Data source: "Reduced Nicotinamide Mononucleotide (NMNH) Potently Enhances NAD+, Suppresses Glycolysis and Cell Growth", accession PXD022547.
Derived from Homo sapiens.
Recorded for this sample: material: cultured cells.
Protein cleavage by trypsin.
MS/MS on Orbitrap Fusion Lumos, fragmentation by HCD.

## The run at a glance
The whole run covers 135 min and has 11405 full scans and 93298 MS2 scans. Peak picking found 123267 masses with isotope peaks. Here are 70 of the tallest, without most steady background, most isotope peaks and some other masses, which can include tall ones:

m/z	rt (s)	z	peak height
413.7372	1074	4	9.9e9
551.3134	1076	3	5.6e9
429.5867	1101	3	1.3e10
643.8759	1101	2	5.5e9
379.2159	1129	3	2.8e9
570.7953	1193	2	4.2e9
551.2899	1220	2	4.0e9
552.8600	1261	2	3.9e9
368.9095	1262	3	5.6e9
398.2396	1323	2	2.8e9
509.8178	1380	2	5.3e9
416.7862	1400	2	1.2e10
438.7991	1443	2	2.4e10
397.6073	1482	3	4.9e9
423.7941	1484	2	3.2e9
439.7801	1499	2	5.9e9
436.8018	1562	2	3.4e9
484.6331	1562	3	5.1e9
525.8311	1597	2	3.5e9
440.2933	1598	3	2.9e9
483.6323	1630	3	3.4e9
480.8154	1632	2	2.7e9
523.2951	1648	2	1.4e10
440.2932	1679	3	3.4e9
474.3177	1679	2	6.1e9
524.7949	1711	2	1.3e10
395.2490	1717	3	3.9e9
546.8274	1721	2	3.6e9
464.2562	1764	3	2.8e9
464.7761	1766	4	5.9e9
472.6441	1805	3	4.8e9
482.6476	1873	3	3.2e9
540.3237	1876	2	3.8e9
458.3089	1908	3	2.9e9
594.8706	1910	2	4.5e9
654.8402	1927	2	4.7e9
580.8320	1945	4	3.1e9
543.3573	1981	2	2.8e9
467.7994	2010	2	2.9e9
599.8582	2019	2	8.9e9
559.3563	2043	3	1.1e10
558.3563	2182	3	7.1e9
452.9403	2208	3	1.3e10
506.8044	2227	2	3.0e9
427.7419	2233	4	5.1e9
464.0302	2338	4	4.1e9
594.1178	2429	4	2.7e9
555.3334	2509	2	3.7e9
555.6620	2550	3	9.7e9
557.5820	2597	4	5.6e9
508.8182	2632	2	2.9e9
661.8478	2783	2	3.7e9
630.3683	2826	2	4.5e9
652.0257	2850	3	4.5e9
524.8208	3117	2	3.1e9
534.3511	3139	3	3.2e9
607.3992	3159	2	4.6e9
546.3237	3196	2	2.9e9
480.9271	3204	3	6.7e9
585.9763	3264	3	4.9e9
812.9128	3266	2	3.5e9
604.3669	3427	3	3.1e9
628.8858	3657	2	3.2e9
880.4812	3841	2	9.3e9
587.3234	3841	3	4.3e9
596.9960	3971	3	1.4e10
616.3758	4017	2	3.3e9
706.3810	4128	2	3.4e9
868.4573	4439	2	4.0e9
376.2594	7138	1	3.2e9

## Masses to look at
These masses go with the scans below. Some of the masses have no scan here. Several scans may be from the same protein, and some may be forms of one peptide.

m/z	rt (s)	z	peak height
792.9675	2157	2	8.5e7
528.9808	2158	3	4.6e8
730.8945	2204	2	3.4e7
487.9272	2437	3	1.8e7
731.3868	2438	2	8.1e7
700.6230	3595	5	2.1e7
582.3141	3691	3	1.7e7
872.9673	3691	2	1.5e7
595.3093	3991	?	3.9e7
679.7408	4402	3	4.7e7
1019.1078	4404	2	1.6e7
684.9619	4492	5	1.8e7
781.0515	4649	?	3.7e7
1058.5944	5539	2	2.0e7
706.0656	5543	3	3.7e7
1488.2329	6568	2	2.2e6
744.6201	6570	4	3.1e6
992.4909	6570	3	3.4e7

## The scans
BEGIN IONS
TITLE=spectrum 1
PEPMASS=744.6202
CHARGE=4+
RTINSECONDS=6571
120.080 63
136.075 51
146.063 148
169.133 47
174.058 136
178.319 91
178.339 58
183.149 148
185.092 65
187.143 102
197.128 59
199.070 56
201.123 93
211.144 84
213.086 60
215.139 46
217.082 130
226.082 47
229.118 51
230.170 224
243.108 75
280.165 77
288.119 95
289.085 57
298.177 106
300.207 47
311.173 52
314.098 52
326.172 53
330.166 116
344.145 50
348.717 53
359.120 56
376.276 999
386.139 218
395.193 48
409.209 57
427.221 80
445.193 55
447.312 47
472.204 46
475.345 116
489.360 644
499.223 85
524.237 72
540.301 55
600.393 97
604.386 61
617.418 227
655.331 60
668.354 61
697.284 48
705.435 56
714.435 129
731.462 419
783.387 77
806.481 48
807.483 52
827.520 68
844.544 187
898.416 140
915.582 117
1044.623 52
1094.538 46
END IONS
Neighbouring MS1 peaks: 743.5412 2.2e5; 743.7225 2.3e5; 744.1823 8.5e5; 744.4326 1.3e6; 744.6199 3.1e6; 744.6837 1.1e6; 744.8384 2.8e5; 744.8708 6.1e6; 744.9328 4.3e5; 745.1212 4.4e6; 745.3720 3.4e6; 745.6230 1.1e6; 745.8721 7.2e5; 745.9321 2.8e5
Identified fragments: y1 at 376.276; y2 at 489.360; y3 at 617.418; y4 at 731.462; y5 at 844.544; y6 at 915.582; y7 at 1044.623; b1 at 174.058; b2 at 289.085; b3 at 386.139; b4 at 499.223; y3-NH3 at 600.393; y4-NH3 at 714.435; y5-NH3 at 827.520; b6-H2O at 697.284; a1 at 146.063; internal-PL-CO at 183.149; internal-DP-CO at 185.092; internal-LT-CO at 187.143; internal-LT-H2O at 197.128; internal-SE-H2O at 199.070; internal-LS at 201.123; internal-PL at 211.144; internal-DP at 213.086; internal-LT at 215.139; internal-SE at 217.082; internal-DL at 229.118; internal-NQ at 243.108; internal-PLS-H2O at 280.165; internal-SEA at 288.119; internal-PLS at 298.177; internal-DPL at 326.172; internal-LSE at 330.166; internal-DDL at 344.145; internal-QDD at 359.120; internal-PLSE at 427.221; internal-DDLT at 445.193; internal-LQDD at 472.204; internal-PLSEL at 540.301; tag ion at 230.170
ID: [Acetyl]-MDPLSELQDDLTLDDTSEALNQLK[TMT6plex]
Match confidence: fairly confident

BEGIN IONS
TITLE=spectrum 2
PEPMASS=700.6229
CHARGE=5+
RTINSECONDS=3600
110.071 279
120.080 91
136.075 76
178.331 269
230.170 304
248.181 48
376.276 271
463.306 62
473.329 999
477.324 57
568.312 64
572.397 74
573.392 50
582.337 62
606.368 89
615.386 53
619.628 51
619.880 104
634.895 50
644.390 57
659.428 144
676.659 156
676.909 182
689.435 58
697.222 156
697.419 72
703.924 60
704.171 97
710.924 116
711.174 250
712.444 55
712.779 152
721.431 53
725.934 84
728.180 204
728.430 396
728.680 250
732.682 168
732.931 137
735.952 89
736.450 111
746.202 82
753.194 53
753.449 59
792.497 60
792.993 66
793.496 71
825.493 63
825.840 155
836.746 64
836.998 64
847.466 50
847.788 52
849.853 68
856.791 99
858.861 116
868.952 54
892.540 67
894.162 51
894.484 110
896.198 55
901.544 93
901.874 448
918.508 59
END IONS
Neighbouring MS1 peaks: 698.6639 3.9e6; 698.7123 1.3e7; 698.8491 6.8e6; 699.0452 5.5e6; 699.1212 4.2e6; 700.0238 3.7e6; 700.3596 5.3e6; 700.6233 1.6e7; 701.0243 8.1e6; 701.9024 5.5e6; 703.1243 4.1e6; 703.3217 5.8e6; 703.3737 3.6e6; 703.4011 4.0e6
Identified fragments: y1 at 376.276; y2 at 473.329; y3 at 572.397; y4 at 659.428; b10^2+ at 735.952; b11^2+ at 792.497; b14^3+ at 712.444; b19^3+ at 901.544; b8-NH3^2+ at 606.368; imm. H at 110.071; tag ion at 230.170; b14^3+ 13C at 712.779; b10^2+ 13C at 736.450; b11^2+ 13C at 792.993; b11^2+ 13C2 at 793.496; b19^3+ 13C at 901.874
ID: [TMT6plex]-AIEALSGK[TMT6plex]IELHGK[TMT6plex]PIEVEHSVPK[TMT6plex] with an M+1 precursor
Match confidence: fairly confident

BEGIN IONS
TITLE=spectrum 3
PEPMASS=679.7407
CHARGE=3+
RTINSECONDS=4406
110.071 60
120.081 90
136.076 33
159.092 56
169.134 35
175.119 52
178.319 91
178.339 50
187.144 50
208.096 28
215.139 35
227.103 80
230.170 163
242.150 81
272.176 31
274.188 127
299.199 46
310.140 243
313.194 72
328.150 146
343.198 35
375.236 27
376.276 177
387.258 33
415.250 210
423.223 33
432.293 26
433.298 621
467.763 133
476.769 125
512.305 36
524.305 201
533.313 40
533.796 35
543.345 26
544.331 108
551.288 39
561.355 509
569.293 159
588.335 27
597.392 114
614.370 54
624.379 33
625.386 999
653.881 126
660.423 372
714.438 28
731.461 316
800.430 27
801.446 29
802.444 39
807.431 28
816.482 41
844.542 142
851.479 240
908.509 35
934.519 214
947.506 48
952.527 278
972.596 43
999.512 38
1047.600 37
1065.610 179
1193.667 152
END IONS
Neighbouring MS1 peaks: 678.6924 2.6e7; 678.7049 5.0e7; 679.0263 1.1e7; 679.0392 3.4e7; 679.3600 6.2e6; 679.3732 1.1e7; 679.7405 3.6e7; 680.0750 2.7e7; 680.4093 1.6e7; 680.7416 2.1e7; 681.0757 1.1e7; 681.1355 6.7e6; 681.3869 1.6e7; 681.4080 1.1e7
Identified fragments: y1 at 376.276; y2 at 433.298; y3 at 561.355; y4 at 660.423; y5 at 731.461; y6 at 844.542; y7 at 972.596; y8^2+ at 543.345; b2 at 415.250; b3 at 512.305; b4 at 625.386; b6 at 851.479; b7 at 952.527; b8 at 1065.610; b9 at 1193.667; y3-NH3 at 544.331; y5-NH3 at 714.438; b7-H2O at 934.519; b8-H2O at 1047.600; a2 at 387.258; a4 at 597.392; internal-TL-CO at 187.144; internal-TL at 215.139; internal-PE at 227.103; internal-LQ at 242.150; internal-PET-H2O at 310.140; internal-PET at 328.150; internal-TLQ at 343.198; internal-PETLQ at 569.293; tag ion at 230.170
ID: [TMT6plex]-GQPLPETLQLAVQGK[TMT6plex]
Match confidence: confident

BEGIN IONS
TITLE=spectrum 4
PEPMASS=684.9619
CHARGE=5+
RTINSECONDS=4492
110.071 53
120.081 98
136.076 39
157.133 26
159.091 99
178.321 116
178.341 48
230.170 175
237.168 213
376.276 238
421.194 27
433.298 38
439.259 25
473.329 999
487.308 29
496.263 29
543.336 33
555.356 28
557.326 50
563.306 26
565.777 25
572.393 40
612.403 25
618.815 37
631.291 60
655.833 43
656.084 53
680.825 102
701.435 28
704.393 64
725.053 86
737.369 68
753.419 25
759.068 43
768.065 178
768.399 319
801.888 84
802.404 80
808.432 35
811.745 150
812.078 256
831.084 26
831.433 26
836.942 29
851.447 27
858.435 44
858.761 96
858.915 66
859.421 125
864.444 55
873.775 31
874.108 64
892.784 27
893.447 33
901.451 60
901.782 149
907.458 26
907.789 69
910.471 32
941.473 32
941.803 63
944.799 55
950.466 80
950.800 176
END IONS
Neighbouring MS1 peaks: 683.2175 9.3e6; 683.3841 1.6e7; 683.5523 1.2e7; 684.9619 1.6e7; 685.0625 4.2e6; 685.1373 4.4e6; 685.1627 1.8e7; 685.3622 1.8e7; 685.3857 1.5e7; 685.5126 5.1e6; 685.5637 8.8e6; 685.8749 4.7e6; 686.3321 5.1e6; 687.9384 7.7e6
Identified fragments: y1 at 376.276; y2 at 473.329; y2^2+ at 237.168; y3 at 572.393; y4 at 701.435; b3 at 563.306; b7^2+ at 565.777; b8^2+ at 631.291; b8^3+ at 421.194; b9^2+ at 680.825; b10^2+ at 737.369; b11^2+ at 801.888; b12^2+ at 858.915; b14^3+ at 725.053; b15^3+ at 768.065; b16^3+ at 811.745; b17^3+ at 873.775; b18^3+ at 907.458; b19^3+ at 950.466; internal-K[TMT6plex]E at 487.308; imm. H at 110.071; imm. F at 120.081; imm. W at 159.091; tag ion at 230.170; b15^3+ 13C at 768.399; b16^3+ 13C at 812.078; b12^2+ 13C at 859.421; b17^3+ 13C at 874.108; b18^3+ 13C at 907.789; b19^3+ 13C at 950.800
ID: [TMT6plex]-AFDRHC[Carbamidomethyl]NMVLENVK[TMT6plex]EMWTEVPK[TMT6plex]
Match confidence: confident

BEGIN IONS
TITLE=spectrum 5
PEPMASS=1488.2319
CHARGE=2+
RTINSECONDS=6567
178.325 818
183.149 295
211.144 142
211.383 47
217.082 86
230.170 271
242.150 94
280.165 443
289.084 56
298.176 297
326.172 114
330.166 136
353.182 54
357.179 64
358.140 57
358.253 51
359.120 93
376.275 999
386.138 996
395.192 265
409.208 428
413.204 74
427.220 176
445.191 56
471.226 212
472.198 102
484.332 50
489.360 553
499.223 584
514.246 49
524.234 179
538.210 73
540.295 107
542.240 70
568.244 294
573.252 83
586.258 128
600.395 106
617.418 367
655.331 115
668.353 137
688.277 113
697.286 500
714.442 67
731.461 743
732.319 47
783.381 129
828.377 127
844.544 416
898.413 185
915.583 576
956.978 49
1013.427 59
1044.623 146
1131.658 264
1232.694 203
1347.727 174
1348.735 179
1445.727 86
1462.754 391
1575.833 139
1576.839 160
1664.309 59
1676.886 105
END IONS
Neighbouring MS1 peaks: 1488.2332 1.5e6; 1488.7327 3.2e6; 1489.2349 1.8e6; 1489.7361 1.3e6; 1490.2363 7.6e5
Same neutral mass as scan 1, in a different charge state and at about the same time. Shared peaks include scan 1's b4, y1, y2, y3, y4, y5, y6 and y7.
Identified fragments: y1 at 376.275; y2 at 489.360; y3 at 617.418; y4 at 731.461; y5 at 844.544; y6 at 915.583; y7 at 1044.623; y8 at 1131.658; y9 at 1232.694; y10 at 1347.727; y11 at 1462.754; y12 at 1575.833; y13 at 1676.886; b2 at 289.084; b3 at 386.138; b4 at 499.223; b5 at 586.258; b7 at 828.377; y3-NH3 at 600.395; y4-NH3 at 714.442; y11-NH3 at 1445.727; b5-H2O at 568.244; b6-H2O at 697.286; a3 at 358.140; a4 at 471.226; internal-PL-CO at 183.149; internal-PL at 211.144; internal-SE at 217.082; internal-LQ at 242.150; internal-PLS-H2O at 280.165; internal-PLS at 298.176; internal-DPL at 326.172; internal-LSE at 330.166; internal-LQD at 357.179; internal-QDD at 359.120; internal-DPLS at 413.204; internal-PLSE at 427.220; internal-DDLT at 445.191; tag ion at 230.170; y10 13C at 1348.735; y12 13C at 1576.839
ID: [Acetyl]-MDPLSELQDDLTLDDTSEALNQLK[TMT6plex]
Match confidence: confident

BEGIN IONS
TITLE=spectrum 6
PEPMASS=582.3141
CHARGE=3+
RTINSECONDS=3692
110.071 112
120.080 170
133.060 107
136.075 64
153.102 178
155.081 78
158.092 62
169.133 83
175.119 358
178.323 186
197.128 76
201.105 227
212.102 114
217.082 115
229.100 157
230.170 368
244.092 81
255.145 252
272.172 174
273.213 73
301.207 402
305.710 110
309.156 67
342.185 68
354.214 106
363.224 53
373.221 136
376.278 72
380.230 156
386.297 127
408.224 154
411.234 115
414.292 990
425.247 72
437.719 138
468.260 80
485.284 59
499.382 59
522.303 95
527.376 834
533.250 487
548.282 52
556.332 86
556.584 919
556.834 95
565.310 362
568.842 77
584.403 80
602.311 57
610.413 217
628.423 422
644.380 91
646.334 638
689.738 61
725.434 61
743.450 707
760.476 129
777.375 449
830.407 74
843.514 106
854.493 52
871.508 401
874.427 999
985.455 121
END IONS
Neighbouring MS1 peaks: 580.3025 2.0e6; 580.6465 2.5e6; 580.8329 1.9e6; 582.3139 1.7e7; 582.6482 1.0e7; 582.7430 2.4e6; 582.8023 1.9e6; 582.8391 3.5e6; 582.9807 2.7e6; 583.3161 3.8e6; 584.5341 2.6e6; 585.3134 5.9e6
Identified fragments: y1 at 175.119; y2 at 272.172; y3 at 373.221; y4 at 533.250; y5 at 646.334; y6 at 777.375; y7 at 874.427; y7^2+ at 437.719; b1 at 301.207; b2 at 414.292; b3 at 527.376; b4 at 628.423; b5 at 743.450; b6 at 871.508; y1-NH3 at 158.092; y2-NH3 at 255.145; y8-NH3 at 985.455; b4-H2O at 610.413; b5-H2O at 725.434; a1 at 273.213; a2 at 386.297; a3 at 499.382; a6 at 843.514; internal-PM-CO at 201.105; internal-TD at 217.082; internal-PM at 229.100; internal-DQ at 244.092; internal-PMI at 342.185; tag ion at 230.170
ID: [TMT6plex]-AILTDQPMIC[Carbamidomethyl]TPR
Match confidence: confident

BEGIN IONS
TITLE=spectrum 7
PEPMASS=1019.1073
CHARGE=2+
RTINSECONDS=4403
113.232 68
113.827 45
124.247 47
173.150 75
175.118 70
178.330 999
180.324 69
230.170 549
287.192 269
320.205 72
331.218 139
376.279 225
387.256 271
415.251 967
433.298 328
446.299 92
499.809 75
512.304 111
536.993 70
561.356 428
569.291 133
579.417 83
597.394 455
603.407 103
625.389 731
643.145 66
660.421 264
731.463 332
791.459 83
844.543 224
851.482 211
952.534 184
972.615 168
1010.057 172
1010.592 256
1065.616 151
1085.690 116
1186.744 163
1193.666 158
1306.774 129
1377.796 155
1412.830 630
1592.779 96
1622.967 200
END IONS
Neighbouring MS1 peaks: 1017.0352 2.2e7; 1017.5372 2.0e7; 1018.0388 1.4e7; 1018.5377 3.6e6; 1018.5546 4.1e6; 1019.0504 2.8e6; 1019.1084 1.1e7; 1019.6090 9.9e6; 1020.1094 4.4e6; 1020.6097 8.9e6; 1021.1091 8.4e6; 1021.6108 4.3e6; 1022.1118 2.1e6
The same neutral mass as scan 3, at another charge and at about the same time. The peaks in common include that scan's b9, y1, y2, y3, y4, y5, y6 and y7.
Identified fragments: y1 at 376.279; y2 at 433.298; y3 at 561.356; y4 at 660.421; y5 at 731.463; y6 at 844.543; y7 at 972.615; y8 at 1085.690; y9 at 1186.744; y11 at 1412.830; y13 at 1622.967; b1 at 287.192; b2 at 415.251; b3 at 512.304; b4 at 625.389; b6 at 851.482; b7 at 952.534; b8 at 1065.616; b9 at 1193.666; b10 at 1306.774; b11 at 1377.796; a2 at 387.256; a4 at 597.394; precursor-NH3^2+ at 1010.592; internal-PETLQ at 569.291; tag ion at 230.170
ID: [TMT6plex]-GQPLPETLQLAVQGK[TMT6plex]
Match confidence: confident

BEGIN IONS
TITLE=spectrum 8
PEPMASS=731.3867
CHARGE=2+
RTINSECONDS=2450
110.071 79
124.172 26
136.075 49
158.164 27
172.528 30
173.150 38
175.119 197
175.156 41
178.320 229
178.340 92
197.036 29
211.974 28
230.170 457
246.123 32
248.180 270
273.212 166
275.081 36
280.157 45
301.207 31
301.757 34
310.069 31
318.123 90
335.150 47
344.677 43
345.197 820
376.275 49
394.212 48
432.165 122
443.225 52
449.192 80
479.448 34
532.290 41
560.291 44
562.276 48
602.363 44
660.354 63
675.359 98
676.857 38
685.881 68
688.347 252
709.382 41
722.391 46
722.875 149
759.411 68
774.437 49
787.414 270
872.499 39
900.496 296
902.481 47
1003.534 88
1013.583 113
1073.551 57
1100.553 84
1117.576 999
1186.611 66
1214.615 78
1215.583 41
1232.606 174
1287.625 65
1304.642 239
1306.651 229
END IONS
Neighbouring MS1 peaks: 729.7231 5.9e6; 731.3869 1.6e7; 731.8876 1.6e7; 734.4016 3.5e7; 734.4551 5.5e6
Identified fragments: y1 at 175.119; y2 at 335.150; y3 at 449.192; y4 at 562.276; y5 at 675.359; y7 at 902.481; y8 at 1003.534; y9 at 1117.576; b1 at 345.197; b3 at 560.291; b4 at 688.347; b5 at 787.414; b6 at 900.496; b7 at 1013.583; y2-NH3 at 318.123; y3-NH3 at 432.165; y9-NH3 at 1100.553; a3 at 532.290; a4 at 660.354; a6 at 872.499; precursor-NH3^2+ at 722.875; internal-NC[Carbamidomethyl] at 275.081; internal-NTQV at 443.225; tag ion at 230.170
ID: [TMT6plex]-N[Deamidated]NTQVLINC[Carbamidomethyl]R
Match confidence: confident

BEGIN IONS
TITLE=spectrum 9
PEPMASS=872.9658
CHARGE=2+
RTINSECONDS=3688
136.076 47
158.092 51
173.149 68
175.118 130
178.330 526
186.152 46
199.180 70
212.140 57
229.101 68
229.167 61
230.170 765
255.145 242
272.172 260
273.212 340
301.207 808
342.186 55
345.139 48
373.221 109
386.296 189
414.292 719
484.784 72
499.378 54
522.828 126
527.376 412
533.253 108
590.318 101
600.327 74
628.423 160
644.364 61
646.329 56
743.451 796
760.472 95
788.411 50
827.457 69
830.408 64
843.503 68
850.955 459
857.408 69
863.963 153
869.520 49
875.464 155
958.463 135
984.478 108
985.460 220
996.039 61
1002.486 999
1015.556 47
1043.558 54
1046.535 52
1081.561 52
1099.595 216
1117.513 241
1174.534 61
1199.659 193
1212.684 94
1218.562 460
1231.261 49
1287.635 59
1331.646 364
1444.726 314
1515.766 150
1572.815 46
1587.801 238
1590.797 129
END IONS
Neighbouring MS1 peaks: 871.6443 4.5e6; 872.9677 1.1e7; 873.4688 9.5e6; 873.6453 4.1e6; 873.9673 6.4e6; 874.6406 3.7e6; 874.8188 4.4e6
Same neutral mass as scan 6, in a different charge state and at about the same time. The peaks in common include that scan's b3, b4, b5, y1, y2, y3, y4 and y5.
Identified fragments: y1 at 175.118; y2 at 272.172; y3 at 373.221; y4 at 533.253; y5 at 646.329; y8 at 1002.486; y9 at 1117.513; y10 at 1218.562; y11 at 1331.646; y12 at 1444.726; b1 at 301.207; b2 at 414.292; b3 at 527.376; b4 at 628.423; b5 at 743.451; b8 at 1099.595; b9 at 1212.684; y1-NH3 at 158.092; y2-NH3 at 255.145; y7-NH3 at 857.408; y8-H2O at 984.478; y8-NH3 at 985.460; a1 at 273.212; a2 at 386.296; a3 at 499.378; precursor-H2O^2+ at 863.963; internal-PM at 229.101; internal-PMI at 342.186; internal-TDQ at 345.139; tag ion at 230.170
ID: [TMT6plex]-AILTDQPMIC[Carbamidomethyl]TPR
Match confidence: confident

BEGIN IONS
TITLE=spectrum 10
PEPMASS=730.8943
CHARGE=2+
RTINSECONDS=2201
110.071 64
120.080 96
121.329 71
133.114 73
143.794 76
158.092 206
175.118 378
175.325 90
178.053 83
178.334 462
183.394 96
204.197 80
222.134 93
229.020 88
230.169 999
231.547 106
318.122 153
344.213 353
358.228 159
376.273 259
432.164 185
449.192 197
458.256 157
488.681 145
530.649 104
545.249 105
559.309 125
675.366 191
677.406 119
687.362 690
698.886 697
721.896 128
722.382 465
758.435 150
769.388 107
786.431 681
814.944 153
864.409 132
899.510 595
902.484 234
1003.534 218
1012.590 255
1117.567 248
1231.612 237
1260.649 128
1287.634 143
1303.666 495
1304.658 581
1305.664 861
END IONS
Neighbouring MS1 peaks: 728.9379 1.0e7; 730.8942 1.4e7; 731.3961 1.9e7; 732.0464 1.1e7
Compared with scan 8, this peptide measures about 0.98 Da lighter. Recurring here: that scan's y1, y3, y5, y7, y8 and y9. Shifted by that mass: scan 8's b1 to 344.213, b3 to 559.309, b4 to 687.362, b5 to 786.431, b6 to 899.510.
Identified fragments: y1 at 175.118; y3 at 449.192; y5 at 675.366; y7 at 902.484; y8 at 1003.534; y9 at 1117.567; b1 at 344.213; b2 at 458.256; b3 at 559.309; b4 at 687.362; b5 at 786.431; b6 at 899.510; b7 at 1012.590; y1-NH3 at 158.092; y2-NH3 at 318.122; y3-NH3 at 432.164; y4-NH3 at 545.249; a5 at 758.435; precursor-H2O^2+ at 721.896; precursor-NH3^2+ at 722.382; tag ion at 230.169
ID: [TMT6plex]-NNTQVLINC[Carbamidomethyl]R
Match confidence: confident

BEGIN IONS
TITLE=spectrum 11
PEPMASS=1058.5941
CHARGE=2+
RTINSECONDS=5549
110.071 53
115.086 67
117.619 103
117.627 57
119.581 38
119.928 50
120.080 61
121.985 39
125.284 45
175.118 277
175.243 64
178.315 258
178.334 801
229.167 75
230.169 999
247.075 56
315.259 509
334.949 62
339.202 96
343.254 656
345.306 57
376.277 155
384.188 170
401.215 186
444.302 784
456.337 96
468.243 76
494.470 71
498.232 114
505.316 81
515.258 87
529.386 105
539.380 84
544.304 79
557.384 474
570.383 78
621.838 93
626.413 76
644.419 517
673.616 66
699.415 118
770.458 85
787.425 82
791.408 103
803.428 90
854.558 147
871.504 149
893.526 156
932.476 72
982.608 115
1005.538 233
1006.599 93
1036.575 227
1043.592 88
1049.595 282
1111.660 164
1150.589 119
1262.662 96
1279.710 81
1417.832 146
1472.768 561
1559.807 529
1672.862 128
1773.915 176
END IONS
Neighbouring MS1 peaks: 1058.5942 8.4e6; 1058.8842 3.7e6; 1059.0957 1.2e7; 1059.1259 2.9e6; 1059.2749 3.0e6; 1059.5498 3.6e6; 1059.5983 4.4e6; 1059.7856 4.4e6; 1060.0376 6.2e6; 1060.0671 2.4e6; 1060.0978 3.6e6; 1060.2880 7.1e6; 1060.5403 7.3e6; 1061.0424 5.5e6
Identified fragments: y1 at 175.118; y3 at 401.215; y4 at 515.258; y6 at 791.408; y8 at 1005.538; y10 at 1262.662; y12 at 1472.768; y13 at 1559.807; y14 at 1672.862; y15 at 1773.915; b1 at 343.254; b2 at 444.302; b3 at 557.384; b4 at 644.419; b6 at 854.558; b7 at 982.608; b8 at 1111.660; y3-NH3 at 384.188; y4-NH3 at 498.232; b3-H2O at 539.380; b4-H2O at 626.413; a1 at 315.259; a3 at 529.386; precursor-H2O^2+ at 1049.595; internal-PLQ at 339.202; internal-PLQE at 468.243; tag ion at 230.169
ID: [TMT6plex]-ITISPLQELTLYNPER
Match confidence: confident

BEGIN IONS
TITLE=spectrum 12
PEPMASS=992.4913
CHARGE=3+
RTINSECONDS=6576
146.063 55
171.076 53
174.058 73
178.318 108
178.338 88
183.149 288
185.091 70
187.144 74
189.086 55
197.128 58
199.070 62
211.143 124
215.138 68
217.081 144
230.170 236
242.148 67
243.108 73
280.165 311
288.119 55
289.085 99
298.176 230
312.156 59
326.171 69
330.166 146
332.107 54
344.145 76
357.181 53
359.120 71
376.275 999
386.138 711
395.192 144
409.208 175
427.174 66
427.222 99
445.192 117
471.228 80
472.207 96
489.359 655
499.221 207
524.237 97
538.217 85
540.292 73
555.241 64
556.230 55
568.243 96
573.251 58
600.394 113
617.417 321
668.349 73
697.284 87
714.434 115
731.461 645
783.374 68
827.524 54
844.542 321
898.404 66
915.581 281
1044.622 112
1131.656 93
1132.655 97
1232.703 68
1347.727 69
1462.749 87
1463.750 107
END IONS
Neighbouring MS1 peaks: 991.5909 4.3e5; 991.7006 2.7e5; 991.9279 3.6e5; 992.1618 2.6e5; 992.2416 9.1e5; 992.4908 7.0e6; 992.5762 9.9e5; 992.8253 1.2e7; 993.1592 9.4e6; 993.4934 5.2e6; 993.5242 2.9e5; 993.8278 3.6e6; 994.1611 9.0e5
Same neutral mass as scan 1, in a different charge state and at about the same time. The peaks in common include that scan's b4, y1, y2, y3, y4, y5, y6 and y7.
Identified fragments: y1 at 376.275; y2 at 489.359; y3 at 617.417; y4 at 731.461; y5 at 844.542; y6 at 915.581; y7 at 1044.622; y8 at 1131.656; y9 at 1232.703; y10 at 1347.727; y11 at 1462.749; b1 at 174.058; b2 at 289.085; b3 at 386.138; b4 at 499.221; y3-NH3 at 600.394; y4-NH3 at 714.434; y5-NH3 at 827.524; b5-H2O at 568.243; b6-H2O at 697.284; a1 at 146.063; a4 at 471.228; internal-TS-H2O at 171.076; internal-PL-CO at 183.149; internal-LT-CO at 187.144; internal-TS at 189.086; internal-LT-H2O at 197.128; internal-SE-H2O at 199.070; internal-PL at 211.143; internal-LT at 215.138; internal-SE at 217.081; internal-LQ at 242.148; internal-NQ at 243.108; internal-PLS-H2O at 280.165; internal-SEA at 288.119; internal-PLS at 298.176; internal-LSE-H2O at 312.156; internal-DPL at 326.171; internal-LSE at 330.166; internal-DDT at 332.107; internal-DDL at 344.145; internal-QDD at 359.120; internal-DDLT at 445.192; tag ion at 230.170; y8 13C at 1132.655; y11 13C at 1463.750
ID: [Acetyl]-MDPLSELQDDLTLDDTSEALNQLK[TMT6plex]
Match confidence: confident

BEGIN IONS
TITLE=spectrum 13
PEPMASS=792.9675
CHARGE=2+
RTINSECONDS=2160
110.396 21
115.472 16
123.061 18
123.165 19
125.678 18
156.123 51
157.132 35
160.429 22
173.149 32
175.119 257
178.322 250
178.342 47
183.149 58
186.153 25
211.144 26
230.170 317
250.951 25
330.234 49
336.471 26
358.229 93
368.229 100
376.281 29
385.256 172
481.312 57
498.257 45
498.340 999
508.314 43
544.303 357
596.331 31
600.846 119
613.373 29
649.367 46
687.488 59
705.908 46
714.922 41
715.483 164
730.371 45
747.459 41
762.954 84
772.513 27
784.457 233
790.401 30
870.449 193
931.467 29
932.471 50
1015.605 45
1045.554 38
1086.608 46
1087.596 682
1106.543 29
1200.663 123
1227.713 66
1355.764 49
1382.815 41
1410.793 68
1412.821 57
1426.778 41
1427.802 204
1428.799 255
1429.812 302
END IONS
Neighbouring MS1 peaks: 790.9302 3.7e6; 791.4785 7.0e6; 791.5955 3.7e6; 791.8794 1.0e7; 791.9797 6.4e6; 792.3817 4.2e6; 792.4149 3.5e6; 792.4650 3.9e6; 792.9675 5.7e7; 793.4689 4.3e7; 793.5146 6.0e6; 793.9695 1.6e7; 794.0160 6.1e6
Identified fragments: y1 at 175.119; y3 at 385.256; y4 at 498.340; y5 at 613.373; y7 at 870.449; y8 at 1227.713; b1 at 358.229; b2 at 715.483; b5 at 1087.596; b5^2+ at 544.303; b6 at 1200.663; b6^2+ at 600.846; b7^2+ at 649.367; b8 at 1410.793; b8^2+ at 705.908; y3-NH3 at 368.229; y4-NH3 at 481.312; y5-NH3 at 596.331; a1 at 330.234; a2 at 687.488; a8 at 1382.815; precursor-NH3^2+ at 784.457; internal-LP-CO at 183.149; internal-LP at 211.144; internal-K[TMT6plex]PC[Carbamidomethyl]D at 730.371; tag ion at 230.170
ID: [TMT6plex]-QK[TMT6plex]PC[Carbamidomethyl]DLPLR
Match confidence: confident

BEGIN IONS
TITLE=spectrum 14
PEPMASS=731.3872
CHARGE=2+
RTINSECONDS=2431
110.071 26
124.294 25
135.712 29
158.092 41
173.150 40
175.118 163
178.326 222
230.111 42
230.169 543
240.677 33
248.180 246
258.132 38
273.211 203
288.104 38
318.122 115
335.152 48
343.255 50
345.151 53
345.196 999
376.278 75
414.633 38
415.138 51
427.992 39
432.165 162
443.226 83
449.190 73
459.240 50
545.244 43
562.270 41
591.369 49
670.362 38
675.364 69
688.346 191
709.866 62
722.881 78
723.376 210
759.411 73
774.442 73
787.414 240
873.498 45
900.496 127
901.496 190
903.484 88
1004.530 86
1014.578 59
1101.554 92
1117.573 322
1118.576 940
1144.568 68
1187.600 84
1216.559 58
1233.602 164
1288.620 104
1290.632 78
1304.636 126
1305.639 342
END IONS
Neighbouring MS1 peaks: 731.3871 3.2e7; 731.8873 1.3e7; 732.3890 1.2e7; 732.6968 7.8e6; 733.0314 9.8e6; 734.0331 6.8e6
Same precursor as scan 8 and at about the same time. Shared peaks include scan 8's b5, b6, y1, y2, y3, y4, y5 and y9.
Identified fragments: y1 at 175.118; y2 at 335.152; y3 at 449.190; y4 at 562.270; y5 at 675.364; y9 at 1117.573; b1 at 345.196; b2 at 459.240; b4 at 688.346; b5 at 787.414; b6 at 900.496; y1-NH3 at 158.092; y2-NH3 at 318.122; y3-NH3 at 432.165; y4-NH3 at 545.244; y7-NH3^2+ at 443.226; precursor-NH3^2+ at 722.881; tag ion at 230.169
ID: [TMT6plex]-N[Deamidated]NTQVLINC[Carbamidomethyl]R
Match confidence: confident

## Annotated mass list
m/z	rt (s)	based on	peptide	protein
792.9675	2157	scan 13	[TMT6plex]-QK[TMT6plex]PC[Carbamidomethyl]DLPLR	IGF2BP3
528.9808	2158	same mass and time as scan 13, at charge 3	[TMT6plex]-QK[TMT6plex]PC[Carbamidomethyl]DLPLR	IGF2BP3
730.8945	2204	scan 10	[TMT6plex]-NNTQVLINC[Carbamidomethyl]R	SNRPD2
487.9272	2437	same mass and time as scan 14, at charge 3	[TMT6plex]-N[Deamidated]NTQVLINC[Carbamidomethyl]R	SNRPD2
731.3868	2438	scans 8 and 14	[TMT6plex]-N[Deamidated]NTQVLINC[Carbamidomethyl]R	SNRPD2
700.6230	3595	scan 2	[TMT6plex]-AIEALSGK[TMT6plex]IELHGK[TMT6plex]PIEVEHSVPK[TMT6plex] with an M+1 precursor	IGF2BP3
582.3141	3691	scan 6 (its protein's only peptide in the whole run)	[TMT6plex]-AILTDQPMIC[Carbamidomethyl]TPR	RDH10 (rests on one peptide)
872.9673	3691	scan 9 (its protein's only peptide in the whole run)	[TMT6plex]-AILTDQPMIC[Carbamidomethyl]TPR	RDH10 (rests on one peptide)
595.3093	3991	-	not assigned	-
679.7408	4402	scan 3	[TMT6plex]-GQPLPETLQLAVQGK[TMT6plex]	SMARCA2
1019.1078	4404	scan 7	[TMT6plex]-GQPLPETLQLAVQGK[TMT6plex]	SMARCA2
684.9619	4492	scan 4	[TMT6plex]-AFDRHC[Carbamidomethyl]NMVLENVK[TMT6plex]EMWTEVPK[TMT6plex]	SNRPD2
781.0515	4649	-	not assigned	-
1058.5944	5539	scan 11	[TMT6plex]-ITISPLQELTLYNPER	IGF2BP3
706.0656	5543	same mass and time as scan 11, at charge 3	[TMT6plex]-ITISPLQELTLYNPER	IGF2BP3
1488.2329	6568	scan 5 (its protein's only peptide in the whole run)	[Acetyl]-MDPLSELQDDLTLDDTSEALNQLK[TMT6plex]	ARHGAP1 (rests on one peptide)
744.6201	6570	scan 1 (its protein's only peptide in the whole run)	[Acetyl]-MDPLSELQDDLTLDDTSEALNQLK[TMT6plex]	ARHGAP1 (rests on one peptide)
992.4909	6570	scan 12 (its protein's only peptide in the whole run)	[Acetyl]-MDPLSELQDDLTLDDTSEALNQLK[TMT6plex]	ARHGAP1 (rests on one peptide)

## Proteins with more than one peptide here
- Scans 2, 11 and 13: 3 peptides of Insulin-like growth factor 2 mRNA-binding protein 3 (IGF2BP3, O00425). These scans cover residues 53-76, 191-199 and 310-325 of its 579 residues.
- Scans 4, 8, 10 and 14: 2 peptides of Small nuclear ribonucleoprotein Sm D2 (SNRPD2, P62316). These scans cover residues 38-47 and 58-79 of its 118 residues.